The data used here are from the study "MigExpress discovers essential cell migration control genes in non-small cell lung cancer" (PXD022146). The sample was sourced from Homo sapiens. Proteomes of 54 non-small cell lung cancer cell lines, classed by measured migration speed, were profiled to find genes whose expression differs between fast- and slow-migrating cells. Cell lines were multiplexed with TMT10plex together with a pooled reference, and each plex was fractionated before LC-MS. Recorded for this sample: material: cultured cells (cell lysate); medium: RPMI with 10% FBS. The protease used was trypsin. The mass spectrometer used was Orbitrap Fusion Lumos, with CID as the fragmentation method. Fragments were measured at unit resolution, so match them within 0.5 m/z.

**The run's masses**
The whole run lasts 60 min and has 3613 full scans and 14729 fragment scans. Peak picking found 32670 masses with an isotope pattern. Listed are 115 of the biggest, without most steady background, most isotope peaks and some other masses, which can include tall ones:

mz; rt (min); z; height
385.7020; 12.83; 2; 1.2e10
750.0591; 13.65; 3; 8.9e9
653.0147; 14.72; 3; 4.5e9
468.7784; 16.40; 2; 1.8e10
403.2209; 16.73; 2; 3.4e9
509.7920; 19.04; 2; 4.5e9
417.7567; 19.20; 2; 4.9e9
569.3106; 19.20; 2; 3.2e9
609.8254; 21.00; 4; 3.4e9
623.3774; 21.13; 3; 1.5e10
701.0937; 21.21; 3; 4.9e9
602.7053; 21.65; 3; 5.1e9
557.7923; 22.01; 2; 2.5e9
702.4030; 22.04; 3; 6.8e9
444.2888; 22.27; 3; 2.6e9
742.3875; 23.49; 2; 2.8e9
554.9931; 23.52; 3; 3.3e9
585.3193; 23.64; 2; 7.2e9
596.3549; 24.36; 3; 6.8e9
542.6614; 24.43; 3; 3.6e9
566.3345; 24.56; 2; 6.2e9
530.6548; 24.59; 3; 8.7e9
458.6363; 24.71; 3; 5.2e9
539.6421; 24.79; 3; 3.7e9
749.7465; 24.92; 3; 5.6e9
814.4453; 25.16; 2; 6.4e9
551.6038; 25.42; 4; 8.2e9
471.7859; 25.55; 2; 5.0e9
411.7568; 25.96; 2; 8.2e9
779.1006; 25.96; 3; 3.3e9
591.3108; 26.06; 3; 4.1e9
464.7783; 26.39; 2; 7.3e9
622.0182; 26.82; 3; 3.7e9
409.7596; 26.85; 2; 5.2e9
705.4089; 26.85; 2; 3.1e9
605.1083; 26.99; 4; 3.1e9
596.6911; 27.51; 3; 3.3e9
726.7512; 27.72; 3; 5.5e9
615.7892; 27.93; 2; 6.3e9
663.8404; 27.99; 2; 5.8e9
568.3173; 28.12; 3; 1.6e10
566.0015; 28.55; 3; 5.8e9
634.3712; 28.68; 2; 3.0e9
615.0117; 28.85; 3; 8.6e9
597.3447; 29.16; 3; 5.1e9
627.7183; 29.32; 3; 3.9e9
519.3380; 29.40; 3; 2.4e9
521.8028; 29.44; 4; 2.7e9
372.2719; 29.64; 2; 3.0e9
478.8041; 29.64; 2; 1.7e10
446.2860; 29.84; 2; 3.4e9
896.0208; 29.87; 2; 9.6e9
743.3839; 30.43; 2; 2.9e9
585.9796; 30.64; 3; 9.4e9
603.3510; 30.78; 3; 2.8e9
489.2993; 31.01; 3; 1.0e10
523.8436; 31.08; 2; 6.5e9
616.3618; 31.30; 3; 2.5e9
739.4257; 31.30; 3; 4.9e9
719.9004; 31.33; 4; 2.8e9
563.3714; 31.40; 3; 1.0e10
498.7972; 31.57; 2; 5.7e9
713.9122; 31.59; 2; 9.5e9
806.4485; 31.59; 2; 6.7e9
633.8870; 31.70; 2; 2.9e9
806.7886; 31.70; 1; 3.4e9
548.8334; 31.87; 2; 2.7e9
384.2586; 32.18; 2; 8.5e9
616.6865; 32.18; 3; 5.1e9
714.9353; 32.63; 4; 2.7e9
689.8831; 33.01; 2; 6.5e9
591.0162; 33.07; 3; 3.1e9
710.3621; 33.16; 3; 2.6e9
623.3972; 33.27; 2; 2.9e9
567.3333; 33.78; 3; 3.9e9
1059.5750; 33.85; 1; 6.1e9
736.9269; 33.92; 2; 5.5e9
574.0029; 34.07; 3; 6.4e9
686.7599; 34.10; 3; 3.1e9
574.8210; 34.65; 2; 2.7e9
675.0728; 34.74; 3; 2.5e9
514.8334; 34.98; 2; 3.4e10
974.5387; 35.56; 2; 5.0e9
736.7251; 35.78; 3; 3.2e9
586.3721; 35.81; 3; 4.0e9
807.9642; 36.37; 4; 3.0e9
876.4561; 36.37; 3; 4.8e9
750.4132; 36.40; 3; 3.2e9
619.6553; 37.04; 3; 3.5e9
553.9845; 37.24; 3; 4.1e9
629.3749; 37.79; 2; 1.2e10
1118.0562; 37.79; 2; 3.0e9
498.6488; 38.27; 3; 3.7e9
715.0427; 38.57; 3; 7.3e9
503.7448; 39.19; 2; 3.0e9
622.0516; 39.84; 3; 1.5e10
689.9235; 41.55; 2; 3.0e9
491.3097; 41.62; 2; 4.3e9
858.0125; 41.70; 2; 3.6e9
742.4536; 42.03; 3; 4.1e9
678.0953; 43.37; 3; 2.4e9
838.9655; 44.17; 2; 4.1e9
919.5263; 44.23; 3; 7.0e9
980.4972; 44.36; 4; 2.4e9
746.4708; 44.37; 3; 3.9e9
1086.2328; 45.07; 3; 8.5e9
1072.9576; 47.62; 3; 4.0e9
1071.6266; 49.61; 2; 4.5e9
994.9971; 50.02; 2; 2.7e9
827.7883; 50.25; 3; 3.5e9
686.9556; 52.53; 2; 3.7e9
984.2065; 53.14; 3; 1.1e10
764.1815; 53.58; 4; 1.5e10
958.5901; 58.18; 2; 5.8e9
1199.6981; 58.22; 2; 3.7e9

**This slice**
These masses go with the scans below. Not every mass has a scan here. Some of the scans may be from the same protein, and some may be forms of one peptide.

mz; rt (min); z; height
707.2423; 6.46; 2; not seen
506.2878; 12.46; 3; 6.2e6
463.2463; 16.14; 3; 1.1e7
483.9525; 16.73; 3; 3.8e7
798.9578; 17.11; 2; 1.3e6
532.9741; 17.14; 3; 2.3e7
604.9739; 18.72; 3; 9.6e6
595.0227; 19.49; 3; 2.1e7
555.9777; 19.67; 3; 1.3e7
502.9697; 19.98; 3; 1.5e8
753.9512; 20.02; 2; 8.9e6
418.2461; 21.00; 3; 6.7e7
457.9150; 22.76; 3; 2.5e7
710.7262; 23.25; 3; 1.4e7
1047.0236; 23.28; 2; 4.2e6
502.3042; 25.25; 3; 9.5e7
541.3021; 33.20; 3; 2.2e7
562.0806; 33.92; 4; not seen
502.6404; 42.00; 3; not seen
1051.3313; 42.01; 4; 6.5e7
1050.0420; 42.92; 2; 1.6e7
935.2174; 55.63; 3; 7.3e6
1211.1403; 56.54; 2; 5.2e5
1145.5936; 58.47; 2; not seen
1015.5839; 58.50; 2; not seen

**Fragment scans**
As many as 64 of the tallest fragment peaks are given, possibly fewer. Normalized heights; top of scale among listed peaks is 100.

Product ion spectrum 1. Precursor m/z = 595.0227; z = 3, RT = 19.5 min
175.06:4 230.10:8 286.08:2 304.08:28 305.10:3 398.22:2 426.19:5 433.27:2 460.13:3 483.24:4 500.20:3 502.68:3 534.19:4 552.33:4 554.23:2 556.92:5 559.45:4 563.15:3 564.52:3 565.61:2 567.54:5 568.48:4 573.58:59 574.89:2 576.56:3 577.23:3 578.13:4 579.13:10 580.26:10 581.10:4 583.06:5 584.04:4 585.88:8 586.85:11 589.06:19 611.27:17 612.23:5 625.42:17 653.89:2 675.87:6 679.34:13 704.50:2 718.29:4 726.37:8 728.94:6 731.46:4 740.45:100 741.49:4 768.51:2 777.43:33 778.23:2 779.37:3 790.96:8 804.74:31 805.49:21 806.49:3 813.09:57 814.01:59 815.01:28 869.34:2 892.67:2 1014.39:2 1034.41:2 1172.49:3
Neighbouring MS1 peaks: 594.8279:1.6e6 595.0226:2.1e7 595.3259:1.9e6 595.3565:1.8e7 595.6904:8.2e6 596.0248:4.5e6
Fragment matches: 175.06 = y1 +R; 304.08 = y2 +E; 433.27 = y3 +E; 534.19 = y4 +T; 586.85 = y8²⁺; 679.34 = y10²⁺ +GQ; 728.94 = y11²⁺ +V; 426.19 = b2 +[+229.1629]-PV; 483.24 = b3 +G; 611.27 = b4 +Q; 779.37 = b6 +PA; 892.67 = b7 +L; 625.42 = b8²⁺ +K[+229.1629]; 740.45 = b10²⁺ +TE; 804.74 = b11²⁺ +E; 286.08 = y2-H2O; 398.22 = a2; 589.06 = parent-H2O³⁺; 612.23 = b4 13C
Top candidate: [+229.1629]-PVGQPALK[+229.1629]TEER, 99%
From: Activator of 90 kDa heat shock protein ATPase homolog 1 (AHSA1, O95433)

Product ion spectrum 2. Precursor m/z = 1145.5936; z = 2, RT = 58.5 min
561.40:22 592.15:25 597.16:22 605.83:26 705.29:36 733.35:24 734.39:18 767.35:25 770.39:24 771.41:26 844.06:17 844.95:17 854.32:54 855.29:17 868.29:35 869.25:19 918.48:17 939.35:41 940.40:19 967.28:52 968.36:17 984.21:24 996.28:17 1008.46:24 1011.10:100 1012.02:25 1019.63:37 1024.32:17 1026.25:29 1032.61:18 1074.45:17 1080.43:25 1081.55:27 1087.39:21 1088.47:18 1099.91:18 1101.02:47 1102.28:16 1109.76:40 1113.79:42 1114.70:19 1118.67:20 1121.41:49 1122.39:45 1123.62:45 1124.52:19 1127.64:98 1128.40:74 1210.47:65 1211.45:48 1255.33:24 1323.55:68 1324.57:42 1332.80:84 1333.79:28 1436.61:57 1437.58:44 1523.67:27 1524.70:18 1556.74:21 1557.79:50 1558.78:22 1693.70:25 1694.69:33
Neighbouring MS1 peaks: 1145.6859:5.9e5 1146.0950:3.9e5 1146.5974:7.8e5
Fragment matches: 597.16 = y5; 767.35 = y7 +GL; 854.32 = y8 +S; 967.28 = y9 +L; 1080.43 = y10 +L; 592.15 = b3 +[+229.1629]-MC[+57.0215]A; 705.29 = b4 +L; 868.29 = b5 +Y; 939.35 = b6 +A; 1026.25 = b7 +S; 1210.47 = b9 +LA; 1323.55 = b10 +L; 1436.61 = b11 +L; 1523.67 = b12 +S; 1693.70 = b14 +GL; 1008.46 = b7-H2O; 1121.41 = b8-H2O; 855.29 = y8 13C; 869.25 = b5 13C; 940.40 = b6 13C; 968.36 = y9 13C; 1211.45 = b9 13C; 1324.57 = b10 13C; 1437.58 = b11 13C; 1524.70 = b12 13C
Top candidate: [+229.1629]-MC[+57.0215]ALYASLALLSGLSQEPH, 99%
From: Gasdermin-D (GSDMD, P57764)

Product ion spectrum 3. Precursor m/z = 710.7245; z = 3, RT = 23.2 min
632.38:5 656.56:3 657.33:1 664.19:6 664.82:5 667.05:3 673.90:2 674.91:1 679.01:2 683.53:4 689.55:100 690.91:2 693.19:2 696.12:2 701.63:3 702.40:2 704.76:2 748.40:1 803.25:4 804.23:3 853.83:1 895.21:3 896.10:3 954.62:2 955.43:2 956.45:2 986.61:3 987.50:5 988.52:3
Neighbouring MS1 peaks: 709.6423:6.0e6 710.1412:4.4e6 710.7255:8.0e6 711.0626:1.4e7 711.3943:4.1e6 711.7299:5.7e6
Fragment matches: 689.55 = y4-NH3
Top candidate: [+229.1629]-M[+15.9949]MFEK[+229.1629]GEPTQTK[+229.1629], 35%; or [+229.1629]-MM[+15.9949]FEK[+229.1629]GEPTQTK[+229.1629], 25%
These differ only in where the modification sits.
From: LIM domain and actin-binding protein 1 (LIMA1, Q9UHB6), if the peptide is right

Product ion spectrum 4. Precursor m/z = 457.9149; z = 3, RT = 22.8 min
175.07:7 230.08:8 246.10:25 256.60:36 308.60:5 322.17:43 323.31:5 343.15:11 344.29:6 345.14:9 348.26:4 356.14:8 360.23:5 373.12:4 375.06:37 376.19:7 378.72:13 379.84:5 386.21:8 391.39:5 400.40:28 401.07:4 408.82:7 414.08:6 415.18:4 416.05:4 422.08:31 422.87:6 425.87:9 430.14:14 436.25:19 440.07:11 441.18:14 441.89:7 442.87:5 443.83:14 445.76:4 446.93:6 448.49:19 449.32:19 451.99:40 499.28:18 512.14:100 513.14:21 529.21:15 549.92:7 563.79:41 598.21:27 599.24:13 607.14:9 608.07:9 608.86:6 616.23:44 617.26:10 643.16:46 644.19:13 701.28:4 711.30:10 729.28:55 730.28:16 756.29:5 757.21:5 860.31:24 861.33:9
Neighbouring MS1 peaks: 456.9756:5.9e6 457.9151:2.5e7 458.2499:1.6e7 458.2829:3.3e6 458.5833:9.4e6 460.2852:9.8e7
Fragment matches: 175.07 = y1 +R; 246.10 = y2 +A; 375.06 = y3 +E; 512.14 = y4 +H; 256.60 = y4²⁺; 643.16 = y5 +M; 322.17 = y5²⁺; 756.29 = y6 +I; 378.72 = y6²⁺; 422.08 = y7²⁺ +S; 416.05 = b2 +[+229.1629]-EG; 529.21 = b3 +L; 616.23 = b4 +S; 729.28 = b5 +I; 860.31 = b6 +M; 499.28 = b7²⁺ +H; 563.79 = b8²⁺ +E; 598.21 = b4-H2O; 711.30 = b5-H2O; 356.14 = b5-H2O²⁺; 451.99 = parent-H2O³⁺; 376.19 = y3 13C; 513.14 = y4 13C; 617.26 = b4 13C; 644.19 = y5 13C; 730.28 = b5 13C; 861.33 = b6 13C
Top candidate: [+229.1629]-EGLSIMHEAR, 99%
From: Uncharacterized protein KIAA1671 (KIAA1671, Q9BY89)

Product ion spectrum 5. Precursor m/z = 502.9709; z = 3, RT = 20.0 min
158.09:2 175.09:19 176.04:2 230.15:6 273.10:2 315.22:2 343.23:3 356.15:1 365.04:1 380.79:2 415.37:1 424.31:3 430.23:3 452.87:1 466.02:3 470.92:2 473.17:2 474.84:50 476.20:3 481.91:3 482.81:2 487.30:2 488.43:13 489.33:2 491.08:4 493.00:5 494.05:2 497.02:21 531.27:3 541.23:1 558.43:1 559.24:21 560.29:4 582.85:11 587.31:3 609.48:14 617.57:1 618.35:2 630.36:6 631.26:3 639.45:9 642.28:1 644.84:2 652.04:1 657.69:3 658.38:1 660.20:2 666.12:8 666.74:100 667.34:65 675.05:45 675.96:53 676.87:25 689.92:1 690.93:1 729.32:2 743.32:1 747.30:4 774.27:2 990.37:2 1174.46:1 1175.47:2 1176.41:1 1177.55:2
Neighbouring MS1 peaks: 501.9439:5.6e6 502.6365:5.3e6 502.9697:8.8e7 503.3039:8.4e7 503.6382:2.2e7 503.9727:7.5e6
Fragment matches: 175.09 = y1 +R; 424.31 = y5²⁺; 474.84 = y6²⁺ +T; 582.85 = y8²⁺ +SE; 343.23 = b1 +[+229.1629]-L; 430.23 = b2 +S; 559.24 = b3 +E; 660.20 = b4 +T; 747.30 = b5 +S; 609.48 = b7²⁺ +IK[+229.1629]; 666.74 = b8²⁺ +D; 630.36 = y3-NH3; 729.32 = b5-H2O; 531.27 = a3; 497.02 = parent-H2O³⁺; 560.29 = b3 13C; 631.26 = y3-NH3 13C
Top candidate: [+229.1629]-LSETSIK[+229.1629]DR, 99%
From: LIM domain and actin-binding protein 1 (LIMA1, Q9UHB6)

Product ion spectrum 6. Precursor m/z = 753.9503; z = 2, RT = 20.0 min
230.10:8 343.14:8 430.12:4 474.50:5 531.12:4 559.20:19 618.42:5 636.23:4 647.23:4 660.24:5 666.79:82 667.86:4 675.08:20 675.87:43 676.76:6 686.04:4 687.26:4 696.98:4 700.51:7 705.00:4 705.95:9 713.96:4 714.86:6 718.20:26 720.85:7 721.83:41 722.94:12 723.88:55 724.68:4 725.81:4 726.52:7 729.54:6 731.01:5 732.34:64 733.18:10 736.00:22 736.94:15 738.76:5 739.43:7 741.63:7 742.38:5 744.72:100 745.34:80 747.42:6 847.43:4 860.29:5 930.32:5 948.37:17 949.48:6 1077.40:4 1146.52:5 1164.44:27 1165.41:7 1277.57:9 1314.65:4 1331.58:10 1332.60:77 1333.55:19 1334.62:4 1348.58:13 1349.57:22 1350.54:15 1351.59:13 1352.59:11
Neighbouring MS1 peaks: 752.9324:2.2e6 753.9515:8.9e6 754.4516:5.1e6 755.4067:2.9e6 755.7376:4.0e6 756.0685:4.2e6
Same neutral mass as scan 5, in a different charge state and at about the same time. Recurring here: scan 5's b1, b2, b3, b4, b5 and b8²⁺.
Fragment matches: 647.23 = y3 +K[+229.1629]DR; 847.43 = y5 +SI; 948.37 = y6 +T; 1077.40 = y7 +E; 1164.44 = y8 +S; 343.14 = b1 +[+229.1629]-L; 430.12 = b2 +S; 559.20 = b3 +E; 660.24 = b4 +T; 747.42 = b5 +S; 860.29 = b6 +I; 1332.60 = b8 +K[+229.1629]D; 666.79 = b8²⁺; 742.38 = y4-H2O; 930.32 = y6-H2O; 1146.52 = y8-H2O; 1314.65 = b8-H2O; 531.12 = a3; 744.72 = parent-H2O²⁺; 949.48 = y6 13C; 1165.41 = y8 13C; 1333.55 = b8 13C
Top candidate: [+229.1629]-LSETSIK[+229.1629]DR, 99%
From: LIM domain and actin-binding protein 1 (LIMA1, Q9UHB6)

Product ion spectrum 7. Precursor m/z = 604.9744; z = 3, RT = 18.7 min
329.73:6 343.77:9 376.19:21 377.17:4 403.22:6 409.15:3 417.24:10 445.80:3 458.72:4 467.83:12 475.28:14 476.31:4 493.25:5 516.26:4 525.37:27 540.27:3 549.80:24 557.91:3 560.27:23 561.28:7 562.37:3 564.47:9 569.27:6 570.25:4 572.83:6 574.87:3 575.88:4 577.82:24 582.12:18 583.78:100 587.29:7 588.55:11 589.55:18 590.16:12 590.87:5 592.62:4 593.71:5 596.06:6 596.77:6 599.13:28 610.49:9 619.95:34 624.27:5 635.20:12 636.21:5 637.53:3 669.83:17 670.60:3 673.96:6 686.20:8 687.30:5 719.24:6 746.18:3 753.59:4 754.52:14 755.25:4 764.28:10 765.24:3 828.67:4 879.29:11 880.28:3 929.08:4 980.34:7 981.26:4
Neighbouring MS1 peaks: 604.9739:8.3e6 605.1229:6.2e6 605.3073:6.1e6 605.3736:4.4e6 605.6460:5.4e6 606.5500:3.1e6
Fragment matches: 376.19 = y1 +K[+229.1629]; 475.28 = y2 +V; 635.20 = y3 +C[+57.0215]; 764.28 = y4 +E; 879.29 = y5 +D; 980.34 = y6 +T; 564.47 = y7²⁺ +F; 686.20 = b4; 343.77 = b4²⁺; 417.24 = b5²⁺ +F; 467.83 = b6²⁺ +T; 525.37 = b7²⁺ +D; 589.55 = b8²⁺ +E; 669.83 = b9²⁺ +C[+57.0215]; 719.24 = b10²⁺ +V; 599.13 = parent-H2O³⁺; 377.17 = y1 13C; 476.31 = y2 13C; 636.21 = y3 13C; 765.24 = y4 13C; 880.28 = y5 13C; 981.26 = y6 13C
Top candidate: [+229.1629]-AM[+15.9949]THFTDEC[+57.0215]VK[+229.1629], 99%
From: Serine/threonine-protein kinase TBK1 (TBK1, Q9UHD2)

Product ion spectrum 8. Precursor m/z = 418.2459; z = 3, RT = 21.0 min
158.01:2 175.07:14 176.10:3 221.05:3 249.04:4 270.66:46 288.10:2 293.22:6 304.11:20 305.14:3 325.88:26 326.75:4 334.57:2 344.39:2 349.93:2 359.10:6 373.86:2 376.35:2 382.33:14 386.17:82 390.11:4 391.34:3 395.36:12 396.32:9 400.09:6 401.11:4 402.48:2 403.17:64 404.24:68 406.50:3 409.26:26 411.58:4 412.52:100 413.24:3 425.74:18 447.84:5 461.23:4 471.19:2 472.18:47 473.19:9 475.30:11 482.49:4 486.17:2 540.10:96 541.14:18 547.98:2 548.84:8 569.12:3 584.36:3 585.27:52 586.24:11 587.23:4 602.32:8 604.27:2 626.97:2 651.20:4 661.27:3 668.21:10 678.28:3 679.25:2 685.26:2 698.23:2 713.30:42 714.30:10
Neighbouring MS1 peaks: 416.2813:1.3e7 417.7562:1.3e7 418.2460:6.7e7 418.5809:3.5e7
Fragment matches: 175.07 = y1 +R; 304.11 = y2 +E; 403.17 = y3 +V; 270.66 = y4²⁺ +H; 668.21 = y5 +Q; 334.57 = y5²⁺; 447.84 = y7²⁺ +LL; 359.10 = b1 +[+229.1629]-E; 472.18 = b2 +L; 585.27 = b3 +L; 713.30 = b4 +Q; 425.74 = b5²⁺ +H; 475.30 = b6²⁺ +V; 158.01 = y1-NH3; 382.33 = y6-H2O²⁺; 540.10 = y4 or b7²⁺; 412.52 = parent-H2O³⁺; 473.19 = b2 13C; 586.24 = b3 13C; 714.30 = b4 13C
Top candidate: [+229.1629]-ELLQHVER, 99%
From: Cytosolic iron-sulfur assembly component 3 (CIAO3, Q9H6Q4)

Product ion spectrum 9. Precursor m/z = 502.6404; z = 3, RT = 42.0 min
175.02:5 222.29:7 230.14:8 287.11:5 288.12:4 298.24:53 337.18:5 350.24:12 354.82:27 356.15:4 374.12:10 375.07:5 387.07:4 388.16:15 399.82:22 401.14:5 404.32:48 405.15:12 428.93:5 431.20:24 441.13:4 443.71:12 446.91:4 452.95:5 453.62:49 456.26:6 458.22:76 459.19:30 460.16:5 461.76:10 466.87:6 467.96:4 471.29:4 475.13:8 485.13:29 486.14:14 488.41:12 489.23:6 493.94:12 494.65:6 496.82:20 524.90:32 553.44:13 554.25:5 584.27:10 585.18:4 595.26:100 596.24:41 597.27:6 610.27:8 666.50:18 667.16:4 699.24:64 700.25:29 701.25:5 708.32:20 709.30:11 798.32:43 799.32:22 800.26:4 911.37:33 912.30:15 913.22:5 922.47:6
Fragment matches: 175.02 = y1 +R; 401.14 = y3 +LI; 458.22 = y4 +G; 595.26 = y5 +H; 298.24 = y5²⁺; 708.32 = y6 +L; 354.82 = y6²⁺; 404.32 = y7²⁺ +V; 922.47 = y8 +D; 461.76 = y8²⁺; 287.11 = b1 +[+229.1629]-G; 374.12 = b2 +S; 471.29 = b3 +P; 584.27 = b4 +I; 699.24 = b5 +D; 350.24 = b5²⁺; 798.32 = b6 +V; 399.82 = b6²⁺; 911.37 = b7 +L; 456.26 = b7²⁺; 524.90 = b8²⁺ +H; 553.44 = b9²⁺ +G; 666.50 = b11²⁺ +LI; 441.13 = y4-NH3; 356.15 = b2-H2O; 610.27 = y11²⁺ or b10²⁺; 496.82 = parent-H2O³⁺; 459.19 = y4 13C; 585.18 = b4 13C; 596.24 = y5 13C; 700.25 = b5 13C; 709.30 = y6 13C; 799.32 = b6 13C; 912.30 = b7 13C
Top candidate: [+229.1629]-GSPIDVLHGLIR, 99%
From: Isoform 3 of Protein Wiz (WIZ, O95785-3)

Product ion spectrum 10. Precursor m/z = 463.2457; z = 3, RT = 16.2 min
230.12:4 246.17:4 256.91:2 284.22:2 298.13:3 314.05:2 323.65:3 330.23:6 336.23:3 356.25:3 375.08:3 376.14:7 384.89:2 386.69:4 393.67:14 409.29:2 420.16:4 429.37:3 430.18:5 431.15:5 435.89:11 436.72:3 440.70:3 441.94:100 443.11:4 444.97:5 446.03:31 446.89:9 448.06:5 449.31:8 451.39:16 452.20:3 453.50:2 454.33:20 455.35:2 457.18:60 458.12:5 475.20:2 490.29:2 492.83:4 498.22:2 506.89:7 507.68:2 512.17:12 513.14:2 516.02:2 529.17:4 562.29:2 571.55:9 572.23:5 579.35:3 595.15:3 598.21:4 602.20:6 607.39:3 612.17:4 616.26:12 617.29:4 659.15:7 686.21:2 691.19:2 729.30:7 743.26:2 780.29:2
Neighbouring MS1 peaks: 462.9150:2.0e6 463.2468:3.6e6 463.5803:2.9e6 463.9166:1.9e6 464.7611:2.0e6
Relative to scan 4, the neutral mass is about 15.99 Da heavier. Shared peaks include that scan's b3, b4, b5, y2, y3 and y4. Moved by the same mass, divided by the ion's charge: that scan's b8²⁺ to 571.55, y5 to 659.15.
Fragment matches: 246.17 = y2 +AR; 375.08 = y3 +E; 512.17 = y4 +H; 659.15 = y5 +M[+15.9949]; 529.17 = b3 +[+229.1629]-EGL; 616.26 = b4 +S; 729.30 = b5 +I; 571.55 = b8²⁺ +M[+15.9949]HE; 457.18 = parent-H2O³⁺; 513.14 = y4 13C; 617.29 = b4 13C
Top candidate: [+229.1629]-EGLSIM[+15.9949]HEAR, 98%
From: Uncharacterized protein KIAA1671 (KIAA1671, Q9BY89)

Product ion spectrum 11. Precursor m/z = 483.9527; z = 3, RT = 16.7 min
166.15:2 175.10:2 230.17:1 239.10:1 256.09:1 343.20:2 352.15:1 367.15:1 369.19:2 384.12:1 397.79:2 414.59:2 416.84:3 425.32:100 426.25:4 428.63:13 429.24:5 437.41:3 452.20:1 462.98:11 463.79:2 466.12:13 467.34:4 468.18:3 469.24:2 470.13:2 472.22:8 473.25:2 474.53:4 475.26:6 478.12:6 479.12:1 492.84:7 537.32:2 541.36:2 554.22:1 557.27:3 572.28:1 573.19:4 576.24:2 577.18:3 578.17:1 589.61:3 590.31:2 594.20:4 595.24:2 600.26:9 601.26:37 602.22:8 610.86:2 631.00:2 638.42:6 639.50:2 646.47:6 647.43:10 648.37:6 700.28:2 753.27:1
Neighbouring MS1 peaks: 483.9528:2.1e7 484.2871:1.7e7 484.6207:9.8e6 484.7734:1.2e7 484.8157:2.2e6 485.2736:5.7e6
Fragment matches: 466.12 = y4; 594.20 = y5 +Q; 425.32 = y7²⁺ +VR; 472.22 = b2 +[+229.1629]-LE; 601.26 = b3 +E; 428.63 = b5²⁺ +VR; 492.84 = b6²⁺ +Q; 541.36 = b7²⁺ +P; 638.42 = b9²⁺ +PP; 573.19 = a3; 473.25 = b2 13C; 595.24 = y5 13C; 602.22 = b3 13C
Top candidate: [+229.1629]-LEEVRQPPPR, 99%
From: Isoform 3 of Protein Wiz (WIZ, O95785-3) (or a close relative)

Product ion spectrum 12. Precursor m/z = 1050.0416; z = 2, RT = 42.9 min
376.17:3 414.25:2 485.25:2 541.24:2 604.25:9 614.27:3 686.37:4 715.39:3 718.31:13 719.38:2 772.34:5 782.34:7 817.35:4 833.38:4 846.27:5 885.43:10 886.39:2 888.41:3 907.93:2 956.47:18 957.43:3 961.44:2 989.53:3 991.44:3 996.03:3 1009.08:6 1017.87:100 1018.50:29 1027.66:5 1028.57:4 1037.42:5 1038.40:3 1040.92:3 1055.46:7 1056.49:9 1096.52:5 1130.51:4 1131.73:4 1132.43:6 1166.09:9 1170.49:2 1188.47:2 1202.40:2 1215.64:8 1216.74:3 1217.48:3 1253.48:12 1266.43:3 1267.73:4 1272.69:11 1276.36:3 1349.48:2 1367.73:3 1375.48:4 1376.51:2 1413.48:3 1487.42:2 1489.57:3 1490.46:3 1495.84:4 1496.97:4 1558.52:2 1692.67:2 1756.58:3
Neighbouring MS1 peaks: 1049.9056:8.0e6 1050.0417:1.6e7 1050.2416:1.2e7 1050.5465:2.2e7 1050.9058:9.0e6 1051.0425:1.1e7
Fragment matches: 541.24 = y5; 846.27 = y8 +M[+15.9949]SA; 961.44 = y9 +D; 686.37 = b4; 833.38 = b5 +F; 991.44 = b7 +SA; 1253.48 = b9 +FD
Top candidate: [+229.1629]-LTLEFSAFDM[+15.9949]SAPTPAR, 90%
From: Ubiquitin-like modifier-activating enzyme ATG7 (ATG7, O95352)

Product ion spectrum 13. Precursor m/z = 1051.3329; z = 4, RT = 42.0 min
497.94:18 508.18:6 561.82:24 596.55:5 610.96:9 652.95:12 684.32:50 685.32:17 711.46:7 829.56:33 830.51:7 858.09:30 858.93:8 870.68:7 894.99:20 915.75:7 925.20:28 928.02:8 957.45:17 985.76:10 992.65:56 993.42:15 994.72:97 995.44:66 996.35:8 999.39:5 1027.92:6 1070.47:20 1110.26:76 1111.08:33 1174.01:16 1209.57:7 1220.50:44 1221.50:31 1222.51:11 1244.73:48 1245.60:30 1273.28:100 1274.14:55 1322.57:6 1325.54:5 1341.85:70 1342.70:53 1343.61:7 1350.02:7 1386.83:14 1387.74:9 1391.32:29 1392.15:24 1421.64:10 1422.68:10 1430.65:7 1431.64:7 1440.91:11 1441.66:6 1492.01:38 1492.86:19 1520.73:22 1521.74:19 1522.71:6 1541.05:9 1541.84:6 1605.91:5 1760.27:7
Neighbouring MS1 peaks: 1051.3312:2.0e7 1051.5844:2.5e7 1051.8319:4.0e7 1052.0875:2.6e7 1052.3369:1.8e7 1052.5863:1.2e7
Fragment matches: 497.94 = y9²⁺; 1220.50 = y11 +PE; 610.96 = y11²⁺; 1430.65 = y13 +PI; 1110.26 = y19²⁺; 1244.73 = y22²⁺ +PGD; 1273.28 = y23²⁺ +G; 1341.85 = y24²⁺ +H; 894.99 = y24³⁺; 1391.32 = y25²⁺ +V; 928.02 = y25³⁺; 1440.91 = y26²⁺ +V; 1541.05 = y28²⁺ +SL; 1760.27 = y32²⁺; 684.32 = b5; 561.82 = b9²⁺; 1209.57 = b10 +S; 1322.57 = b11 +L; 1421.64 = b12 +V; 711.46 = b12²⁺; 1520.73 = b13 +V; 829.56 = b14²⁺ +H; 858.09 = b15²⁺ +G; 992.65 = b18²⁺ +PGD; 870.68 = b23³⁺; 1386.83 = b24²⁺ +Y; 957.45 = b25³⁺ +P; 1492.01 = b26²⁺ +I; 1070.47 = b28³⁺ +PE; 994.72 = y9 or b26³⁺; 685.32 = b5 13C; 1221.50 = y11 13C; 1422.68 = b12 13C; 1431.64 = y13 13C; 1521.74 = b13 13C
Top candidate: [+42.0106]-AAAAK[+229.1629]PNNLSLVVHGPGDLRLENYPIPEPGPNEVLLR, 90%
From: Sorbitol dehydrogenase (SORD, Q00796)

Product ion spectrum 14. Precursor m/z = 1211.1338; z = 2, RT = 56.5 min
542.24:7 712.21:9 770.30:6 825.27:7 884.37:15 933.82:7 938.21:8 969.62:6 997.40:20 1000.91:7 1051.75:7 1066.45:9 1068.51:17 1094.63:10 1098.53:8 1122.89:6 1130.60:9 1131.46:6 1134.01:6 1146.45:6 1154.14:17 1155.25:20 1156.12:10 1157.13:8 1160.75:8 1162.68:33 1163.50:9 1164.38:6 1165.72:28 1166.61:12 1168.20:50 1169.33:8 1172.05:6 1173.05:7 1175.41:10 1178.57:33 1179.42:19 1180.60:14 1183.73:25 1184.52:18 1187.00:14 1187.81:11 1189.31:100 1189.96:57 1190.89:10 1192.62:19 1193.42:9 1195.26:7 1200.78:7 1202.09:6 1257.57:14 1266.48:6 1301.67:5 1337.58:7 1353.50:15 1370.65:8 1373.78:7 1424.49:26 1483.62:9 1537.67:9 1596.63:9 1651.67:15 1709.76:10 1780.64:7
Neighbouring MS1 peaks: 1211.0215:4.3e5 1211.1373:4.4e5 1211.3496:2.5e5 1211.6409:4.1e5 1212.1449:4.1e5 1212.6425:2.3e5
Fragment matches: 712.21 = y5; 825.27 = y6 +I; 938.21 = y7 +L; 1066.45 = y8 +Q; 1266.48 = y10 +SL; 1353.50 = y11 +S; 1424.49 = y12 +A; 1537.67 = y13 +L; 1651.67 = y14 +N; 1780.64 = y15 +E; 542.24 = b3 +[+229.1629]-PSQ; 770.30 = b5 +VE; 884.37 = b6 +N; 997.40 = b7 +L; 1068.51 = b8 +A; 1155.25 = b9 +S; 1483.62 = b12 +SLQ; 1596.63 = b13 +L; 1709.76 = b14 +I; 1337.58 = b11-H2O; 1202.09 = parent-H2O²⁺; 1156.12 = b9 13C
Top candidate: [+229.1629]-PSQVENLASSLQLITEC[+57.0215]FR, 90%
From: Ataxin-10 (ATXN10, Q9UBB4)

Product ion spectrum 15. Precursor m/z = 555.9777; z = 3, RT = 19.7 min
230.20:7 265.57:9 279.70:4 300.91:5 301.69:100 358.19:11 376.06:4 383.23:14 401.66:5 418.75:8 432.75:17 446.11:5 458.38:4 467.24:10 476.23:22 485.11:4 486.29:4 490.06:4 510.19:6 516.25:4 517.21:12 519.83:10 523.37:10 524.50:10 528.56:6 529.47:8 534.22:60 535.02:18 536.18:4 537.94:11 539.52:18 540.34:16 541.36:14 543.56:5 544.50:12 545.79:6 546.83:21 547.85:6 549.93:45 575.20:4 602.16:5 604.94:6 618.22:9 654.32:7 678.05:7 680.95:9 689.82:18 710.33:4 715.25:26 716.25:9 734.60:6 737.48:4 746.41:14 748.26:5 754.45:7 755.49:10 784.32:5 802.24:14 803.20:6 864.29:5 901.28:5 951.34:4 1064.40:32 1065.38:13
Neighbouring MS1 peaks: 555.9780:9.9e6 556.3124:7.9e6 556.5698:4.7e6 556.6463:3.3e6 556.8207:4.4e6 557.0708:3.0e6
Fragment matches: 446.11 = y4; 517.21 = y5 +A; 618.22 = y6 +T; 715.25 = y7 +P; 802.24 = y8 +S; 401.66 = y8²⁺; 901.28 = y9 +V; 1064.40 = y10 +Y; 602.16 = b3 +[+229.1629]-RTD; 301.69 = b3²⁺; 383.23 = b4²⁺ +Y; 864.29 = b5 +V; 432.75 = b5²⁺; 951.34 = b6 +S; 476.23 = b6²⁺; 575.20 = b8²⁺ +PT; 654.32 = b10²⁺ +AS; 689.82 = b11²⁺ +A; 746.41 = b12²⁺ +L; 784.32 = y8-H2O; 748.26 = b4-NH3; 467.24 = b6-H2O²⁺; 680.95 = b11-H2O²⁺; 358.19 = y7²⁺ or a1; 549.93 = parent-H2O³⁺; 716.25 = y7 13C; 803.20 = y8 13C; 1065.38 = y10 13C
Top candidate: [+229.1629]-RTDYVSPTASALR, 99%
From: Uncharacterized protein KIAA1671 (KIAA1671, Q9BY89)

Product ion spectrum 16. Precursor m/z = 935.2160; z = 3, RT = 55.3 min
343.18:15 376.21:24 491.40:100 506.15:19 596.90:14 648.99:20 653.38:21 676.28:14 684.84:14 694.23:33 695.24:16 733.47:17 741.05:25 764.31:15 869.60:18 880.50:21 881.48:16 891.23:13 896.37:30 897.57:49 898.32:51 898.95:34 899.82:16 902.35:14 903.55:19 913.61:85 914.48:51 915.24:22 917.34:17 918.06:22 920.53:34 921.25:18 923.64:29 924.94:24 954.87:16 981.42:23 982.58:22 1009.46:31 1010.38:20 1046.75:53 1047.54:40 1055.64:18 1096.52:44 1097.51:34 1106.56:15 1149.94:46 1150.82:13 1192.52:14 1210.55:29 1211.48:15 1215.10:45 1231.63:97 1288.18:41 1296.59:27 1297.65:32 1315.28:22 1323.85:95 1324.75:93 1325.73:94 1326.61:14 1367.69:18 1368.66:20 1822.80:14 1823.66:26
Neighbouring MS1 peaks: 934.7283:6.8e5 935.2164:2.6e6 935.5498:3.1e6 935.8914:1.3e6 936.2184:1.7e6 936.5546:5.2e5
Fragment matches: 376.21 = y1 +K[+229.1629]; 733.47 = y2 +K[+229.1629]; 880.50 = y3 +F; 981.42 = y4 +T; 491.40 = y4²⁺; 1096.52 = y5 +D; 1296.59 = y7 +SL; 648.99 = y7²⁺; 1367.69 = y8 +A; 741.05 = y9²⁺ +L; 869.60 = y12²⁺ +GSI; 898.32 = y13²⁺ +G; 954.87 = y14²⁺ +I; 1055.64 = y15²⁺ +W[+15.9949]; 1149.94 = y17²⁺ +ST; 1231.63 = y18²⁺ +Y; 343.18 = b1 +[+229.1629]-L; 506.15 = b2 +Y; 694.23 = b4 +ST; 896.37 = b5 +W[+15.9949]; 1009.46 = b6 +I; 1210.55 = b9 +GGS; 1323.85 = b10 +I; 1822.80 = b15; 1215.10 = b18²⁺ +TFK[+229.1629]; 676.28 = b4-H2O; 596.90 = b9-H2O²⁺; 653.38 = b10-H2O²⁺; 1106.56 = y16²⁺ or b8-NH3; 1192.52 = b9-H2O or y6-NH3; 695.24 = b4 13C; 1010.38 = b6 13C; 1097.51 = y5 13C; 1211.48 = b9 13C; 1324.75 = b10 13C
Top candidate: [+229.1629]-LYSTW[+15.9949]IGGSILASLDTFK[+229.1629]K[+229.1629], 90%
From: Alpha-centractin (ACTR1A, P61163) (or a close relative)

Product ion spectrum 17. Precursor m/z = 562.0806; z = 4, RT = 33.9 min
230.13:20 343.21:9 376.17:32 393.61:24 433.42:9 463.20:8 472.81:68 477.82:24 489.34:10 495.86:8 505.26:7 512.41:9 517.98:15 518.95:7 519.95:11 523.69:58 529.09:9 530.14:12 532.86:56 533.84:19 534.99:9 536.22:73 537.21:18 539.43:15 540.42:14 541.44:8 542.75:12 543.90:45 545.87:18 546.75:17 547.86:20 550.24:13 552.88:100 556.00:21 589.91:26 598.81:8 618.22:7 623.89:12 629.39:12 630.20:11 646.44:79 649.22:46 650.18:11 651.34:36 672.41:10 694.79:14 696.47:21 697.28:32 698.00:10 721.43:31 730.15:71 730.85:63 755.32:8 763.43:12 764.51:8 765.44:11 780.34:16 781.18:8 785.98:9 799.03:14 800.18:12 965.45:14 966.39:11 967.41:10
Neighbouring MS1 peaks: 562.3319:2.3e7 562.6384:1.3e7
Fragment matches: 376.17 = y1 +K[+229.1629]; 536.22 = y2 +C[+57.0215]; 649.22 = y3 +L; 477.82 = y6²⁺ +PAH; 651.34 = y9²⁺ +SFL; 765.44 = y11²⁺ +LD; 589.91 = b6²⁺; 646.44 = b7²⁺ +L; 694.79 = b8²⁺ +P; 730.15 = b9²⁺ +A; 799.03 = b10²⁺ +H; 598.81 = y8-H2O²⁺; 721.43 = b9-H2O²⁺; 472.81 = b4²⁺ or y10³⁺; 537.21 = y2 13C; 650.18 = y3 13C
Top candidate: [+229.1629]-EK[+229.1629]LDSFLPAHLC[+57.0215]K[+229.1629], 99%
From: FERM domain-containing protein 8 (FRMD8, Q9BZ67) (or a close relative)

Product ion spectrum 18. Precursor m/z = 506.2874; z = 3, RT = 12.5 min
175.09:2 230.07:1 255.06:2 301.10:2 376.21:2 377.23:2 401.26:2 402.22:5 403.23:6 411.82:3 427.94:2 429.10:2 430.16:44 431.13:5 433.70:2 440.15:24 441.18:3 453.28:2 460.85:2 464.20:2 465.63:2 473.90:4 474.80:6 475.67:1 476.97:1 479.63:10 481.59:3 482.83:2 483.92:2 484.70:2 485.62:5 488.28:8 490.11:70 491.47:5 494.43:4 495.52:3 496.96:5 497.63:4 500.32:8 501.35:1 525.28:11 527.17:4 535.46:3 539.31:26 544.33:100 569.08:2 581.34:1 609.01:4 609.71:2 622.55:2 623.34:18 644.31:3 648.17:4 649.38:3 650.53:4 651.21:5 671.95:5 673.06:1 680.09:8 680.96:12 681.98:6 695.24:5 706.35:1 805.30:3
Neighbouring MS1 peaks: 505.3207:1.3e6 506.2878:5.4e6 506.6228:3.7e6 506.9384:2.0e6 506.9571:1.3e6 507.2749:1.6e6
Fragment matches: 440.15 = y4; 411.82 = y7²⁺ +PRE; 544.33 = y10²⁺ +PPA; 301.10 = b1 +[+229.1629]-A; 430.16 = b2 +E; 527.17 = b3 +P; 695.24 = b5 +PA; 474.80 = b7²⁺ +PR; 539.31 = b8²⁺ +E; 623.34 = b10²⁺ +PA; 671.95 = b11²⁺ +P; 402.22 = a2; 500.32 = parent-H2O³⁺; 431.13 = b2 13C; 441.18 = y4 13C
Top candidate: [+229.1629]-AEPPAPREPAPR, 99%
From: Ubinuclein-2 (UBN2, Q6ZU65)

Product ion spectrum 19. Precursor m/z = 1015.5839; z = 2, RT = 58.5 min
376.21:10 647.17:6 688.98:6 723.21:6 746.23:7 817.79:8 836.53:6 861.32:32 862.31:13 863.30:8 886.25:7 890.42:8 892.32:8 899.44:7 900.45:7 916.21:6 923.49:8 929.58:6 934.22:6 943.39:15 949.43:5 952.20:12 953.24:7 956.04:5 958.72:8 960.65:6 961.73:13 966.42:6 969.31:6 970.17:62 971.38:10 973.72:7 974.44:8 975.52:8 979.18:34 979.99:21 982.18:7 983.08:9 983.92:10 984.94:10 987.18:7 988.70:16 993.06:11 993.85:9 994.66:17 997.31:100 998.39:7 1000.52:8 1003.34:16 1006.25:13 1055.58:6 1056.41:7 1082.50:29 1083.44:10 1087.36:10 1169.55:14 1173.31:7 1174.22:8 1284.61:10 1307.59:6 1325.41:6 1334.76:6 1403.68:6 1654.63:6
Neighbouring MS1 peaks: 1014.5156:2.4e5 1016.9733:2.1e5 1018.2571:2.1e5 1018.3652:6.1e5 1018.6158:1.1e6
Fragment matches: 376.21 = y1 +K[+229.1629]; 723.21 = y4 +FSL; 886.25 = y5 +Y; 943.39 = y6 +G; 1056.41 = y7 +L; 1169.55 = y8 +L; 1284.61 = y9 +D; 647.17 = b4; 746.23 = b5 +V; 861.32 = b6 +D; 974.44 = b7 +L; 1087.36 = b8 +L; 1307.59 = b10 +GY; 1654.63 = b13 +FSL; 1006.25 = parent-H2O²⁺; 862.31 = b6 13C
Top candidate: [+229.1629]-AAQFVDLLGYFSLK[+229.1629], 90%
From: E3 ubiquitin-protein ligase UBR4 (UBR4, Q5T4S7)

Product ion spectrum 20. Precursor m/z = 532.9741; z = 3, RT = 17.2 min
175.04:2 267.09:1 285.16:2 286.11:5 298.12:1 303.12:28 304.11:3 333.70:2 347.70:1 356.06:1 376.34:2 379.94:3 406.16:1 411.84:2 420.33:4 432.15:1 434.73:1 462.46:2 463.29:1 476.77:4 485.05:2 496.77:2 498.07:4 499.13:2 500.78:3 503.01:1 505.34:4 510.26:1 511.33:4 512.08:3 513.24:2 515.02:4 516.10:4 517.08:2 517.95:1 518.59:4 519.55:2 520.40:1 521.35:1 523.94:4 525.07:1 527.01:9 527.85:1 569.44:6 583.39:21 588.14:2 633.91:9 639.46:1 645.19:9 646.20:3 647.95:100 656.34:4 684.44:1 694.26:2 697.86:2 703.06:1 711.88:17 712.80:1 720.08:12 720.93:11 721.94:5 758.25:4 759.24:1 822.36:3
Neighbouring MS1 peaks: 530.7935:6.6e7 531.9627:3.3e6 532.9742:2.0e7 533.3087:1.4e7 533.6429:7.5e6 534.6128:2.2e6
Fragment matches: 175.04 = y1 +R; 303.12 = y2 +Q; 645.19 = y6; 758.25 = y7 +L; 420.33 = b5²⁺; 476.77 = b6²⁺ +L; 505.34 = b7²⁺ +G; 583.39 = b9²⁺ +GV; 647.95 = b10²⁺ +E; 711.88 = b11²⁺ +Q; 498.07 = b2-NH3; 694.26 = b4-NH3; 822.36 = b5-NH3; 527.01 = parent-H2O³⁺; 499.13 = b2-NH3 13C; 646.20 = y6 13C; 759.24 = y7 13C
Top candidate: [+229.1629]-ERPVQLGGVEQR, 99%
From: Uncharacterized protein KIAA1671 (KIAA1671, Q9BY89)

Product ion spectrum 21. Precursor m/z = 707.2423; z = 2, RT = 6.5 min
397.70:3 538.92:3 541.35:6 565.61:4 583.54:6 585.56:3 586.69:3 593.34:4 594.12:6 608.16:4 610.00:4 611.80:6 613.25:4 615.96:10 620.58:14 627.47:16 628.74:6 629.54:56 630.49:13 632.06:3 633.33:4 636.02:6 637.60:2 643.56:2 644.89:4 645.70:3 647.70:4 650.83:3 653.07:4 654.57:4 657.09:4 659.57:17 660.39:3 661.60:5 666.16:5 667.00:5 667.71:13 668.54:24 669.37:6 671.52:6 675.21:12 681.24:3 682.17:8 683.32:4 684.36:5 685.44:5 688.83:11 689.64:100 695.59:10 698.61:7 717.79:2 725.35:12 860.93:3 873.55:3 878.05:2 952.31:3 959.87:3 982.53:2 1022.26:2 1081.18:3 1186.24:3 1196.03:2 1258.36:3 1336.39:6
Fragment matches: -
Top candidate: unidentified

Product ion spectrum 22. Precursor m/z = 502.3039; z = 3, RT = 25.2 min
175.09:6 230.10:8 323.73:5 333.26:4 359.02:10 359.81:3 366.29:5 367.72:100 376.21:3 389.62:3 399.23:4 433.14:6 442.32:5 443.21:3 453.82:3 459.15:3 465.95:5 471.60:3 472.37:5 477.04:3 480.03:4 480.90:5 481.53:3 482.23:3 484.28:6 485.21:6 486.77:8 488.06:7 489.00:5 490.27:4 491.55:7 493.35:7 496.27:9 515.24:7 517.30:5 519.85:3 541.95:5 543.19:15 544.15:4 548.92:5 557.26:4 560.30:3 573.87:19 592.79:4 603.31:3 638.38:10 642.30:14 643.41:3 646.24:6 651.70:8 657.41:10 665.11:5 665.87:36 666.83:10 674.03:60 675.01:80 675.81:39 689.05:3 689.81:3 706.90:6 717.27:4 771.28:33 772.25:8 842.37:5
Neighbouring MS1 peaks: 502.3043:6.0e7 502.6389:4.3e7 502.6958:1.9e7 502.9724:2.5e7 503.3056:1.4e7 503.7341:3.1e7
Fragment matches: 175.09 = y1 +R; 367.72 = y4²⁺ +AMK[+229.1629]; 517.30 = y7²⁺ +AVE; 573.87 = y8²⁺ +L; 359.02 = b1 +[+229.1629]-E; 543.19 = b3 +LA; 642.30 = b4 +V; 771.28 = b5 +E; 842.37 = b6 +A; 665.87 = b8²⁺ +MK[+229.1629]; 646.24 = y3-NH3; 496.27 = parent-H2O³⁺; 544.15 = b3 13C; 643.41 = b4 13C; 772.25 = b5 13C
Top candidate: [+229.1629]-ELAVEAMK[+229.1629]R, 99%
From: Filamin-binding LIM protein 1 (FBLIM1, Q8WUP2)

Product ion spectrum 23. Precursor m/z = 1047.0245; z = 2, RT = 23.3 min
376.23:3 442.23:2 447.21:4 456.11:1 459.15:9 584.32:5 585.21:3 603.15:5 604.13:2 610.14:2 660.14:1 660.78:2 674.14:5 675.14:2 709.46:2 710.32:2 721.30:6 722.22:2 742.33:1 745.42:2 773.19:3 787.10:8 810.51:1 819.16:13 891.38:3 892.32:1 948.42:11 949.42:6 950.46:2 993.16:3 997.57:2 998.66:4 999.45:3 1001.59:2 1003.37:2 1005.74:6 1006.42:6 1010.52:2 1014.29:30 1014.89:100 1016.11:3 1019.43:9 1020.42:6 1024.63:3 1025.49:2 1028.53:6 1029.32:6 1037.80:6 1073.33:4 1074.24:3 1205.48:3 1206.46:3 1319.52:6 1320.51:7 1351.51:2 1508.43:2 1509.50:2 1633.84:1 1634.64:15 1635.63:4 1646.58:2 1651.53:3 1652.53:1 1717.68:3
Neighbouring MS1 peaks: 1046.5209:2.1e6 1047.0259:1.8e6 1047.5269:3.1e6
Fragment matches: 773.19 = y7; 1351.51 = y12; 1634.64 = y15 +PSV; 459.15 = b2 +[+229.1629]-ND; 742.33 = b5 +PSV; 1206.46 = b9; 1320.51 = b10 +N; 1651.53 = b13 +TTE; 1635.63 = y15 13C; 1652.53 = b13 13C
Top candidate: [+229.1629]-NDPSVSVDYNTTEPAVR, 90%
From: Tensin-2 (TNS2, Q63HR2)

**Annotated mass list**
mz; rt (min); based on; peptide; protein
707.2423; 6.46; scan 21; unassigned; -
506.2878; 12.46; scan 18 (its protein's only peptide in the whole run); [+229.1629]-AEPPAPREPAPR; UBN2 (rests on one peptide)
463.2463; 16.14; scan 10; [+229.1629]-EGLSIM[+15.9949]HEAR; KIAA1671
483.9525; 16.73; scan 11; [+229.1629]-LEEVRQPPPR; WIZ (or a close relative)
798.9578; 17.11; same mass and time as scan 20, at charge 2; [+229.1629]-ERPVQLGGVEQR; KIAA1671
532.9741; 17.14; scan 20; [+229.1629]-ERPVQLGGVEQR; KIAA1671
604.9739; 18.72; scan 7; [+229.1629]-AM[+15.9949]THFTDEC[+57.0215]VK[+229.1629]; TBK1
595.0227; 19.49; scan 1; [+229.1629]-PVGQPALK[+229.1629]TEER; AHSA1
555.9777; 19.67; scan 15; [+229.1629]-RTDYVSPTASALR; KIAA1671
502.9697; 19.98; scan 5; [+229.1629]-LSETSIK[+229.1629]DR; LIMA1
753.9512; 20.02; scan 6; [+229.1629]-LSETSIK[+229.1629]DR; LIMA1
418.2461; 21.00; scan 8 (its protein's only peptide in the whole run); [+229.1629]-ELLQHVER; CIAO3 (rests on one peptide)
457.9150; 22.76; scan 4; [+229.1629]-EGLSIMHEAR; KIAA1671
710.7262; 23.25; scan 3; [+229.1629]-M[+15.9949]MFEK[+229.1629]GEPTQTK[+229.1629] (only a guess); LIMA1, if the peptide is right
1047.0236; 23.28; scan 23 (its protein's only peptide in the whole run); [+229.1629]-NDPSVSVDYNTTEPAVR; TNS2 (rests on one peptide)
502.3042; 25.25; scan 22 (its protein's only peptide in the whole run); [+229.1629]-ELAVEAMK[+229.1629]R; FBLIM1 (rests on one peptide)
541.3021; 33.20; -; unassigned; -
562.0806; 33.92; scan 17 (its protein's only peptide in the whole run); [+229.1629]-EK[+229.1629]LDSFLPAHLC[+57.0215]K[+229.1629]; FRMD8 (or a close relative) (rests on one peptide)
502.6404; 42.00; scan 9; [+229.1629]-GSPIDVLHGLIR; WIZ
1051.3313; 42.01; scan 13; [+42.0106]-AAAAK[+229.1629]PNNLSLVVHGPGDLRLENYPIPEPGPNEVLLR; SORD
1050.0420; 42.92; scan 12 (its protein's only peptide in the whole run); [+229.1629]-LTLEFSAFDM[+15.9949]SAPTPAR; ATG7 (rests on one peptide)
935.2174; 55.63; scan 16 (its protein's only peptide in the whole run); [+229.1629]-LYSTW[+15.9949]IGGSILASLDTFK[+229.1629]K[+229.1629]; ACTR1A (or a close relative) (rests on one peptide)
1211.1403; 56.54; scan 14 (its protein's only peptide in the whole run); [+229.1629]-PSQVENLASSLQLITEC[+57.0215]FR; ATXN10 (rests on one peptide)
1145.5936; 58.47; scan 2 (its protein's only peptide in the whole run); [+229.1629]-MC[+57.0215]ALYASLALLSGLSQEPH; GSDMD (rests on one peptide)
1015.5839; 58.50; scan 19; [+229.1629]-AAQFVDLLGYFSLK[+229.1629]; UBR4

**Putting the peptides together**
- Scans 4, 10, 15 and 20: 3 peptides of Uncharacterized protein KIAA1671 (KIAA1671, Q9BY89). These scans cover residues 976-988, 1235-1246 and 1420-1429 of its 1806 residues.
- Scans 9 and 11: 2 peptides of Isoform 3 of Protein Wiz (WIZ, O95785-3). These scans cover residues 259-270 and 875-884 of its 965 residues. 1 of the peptides could also come from a close relative.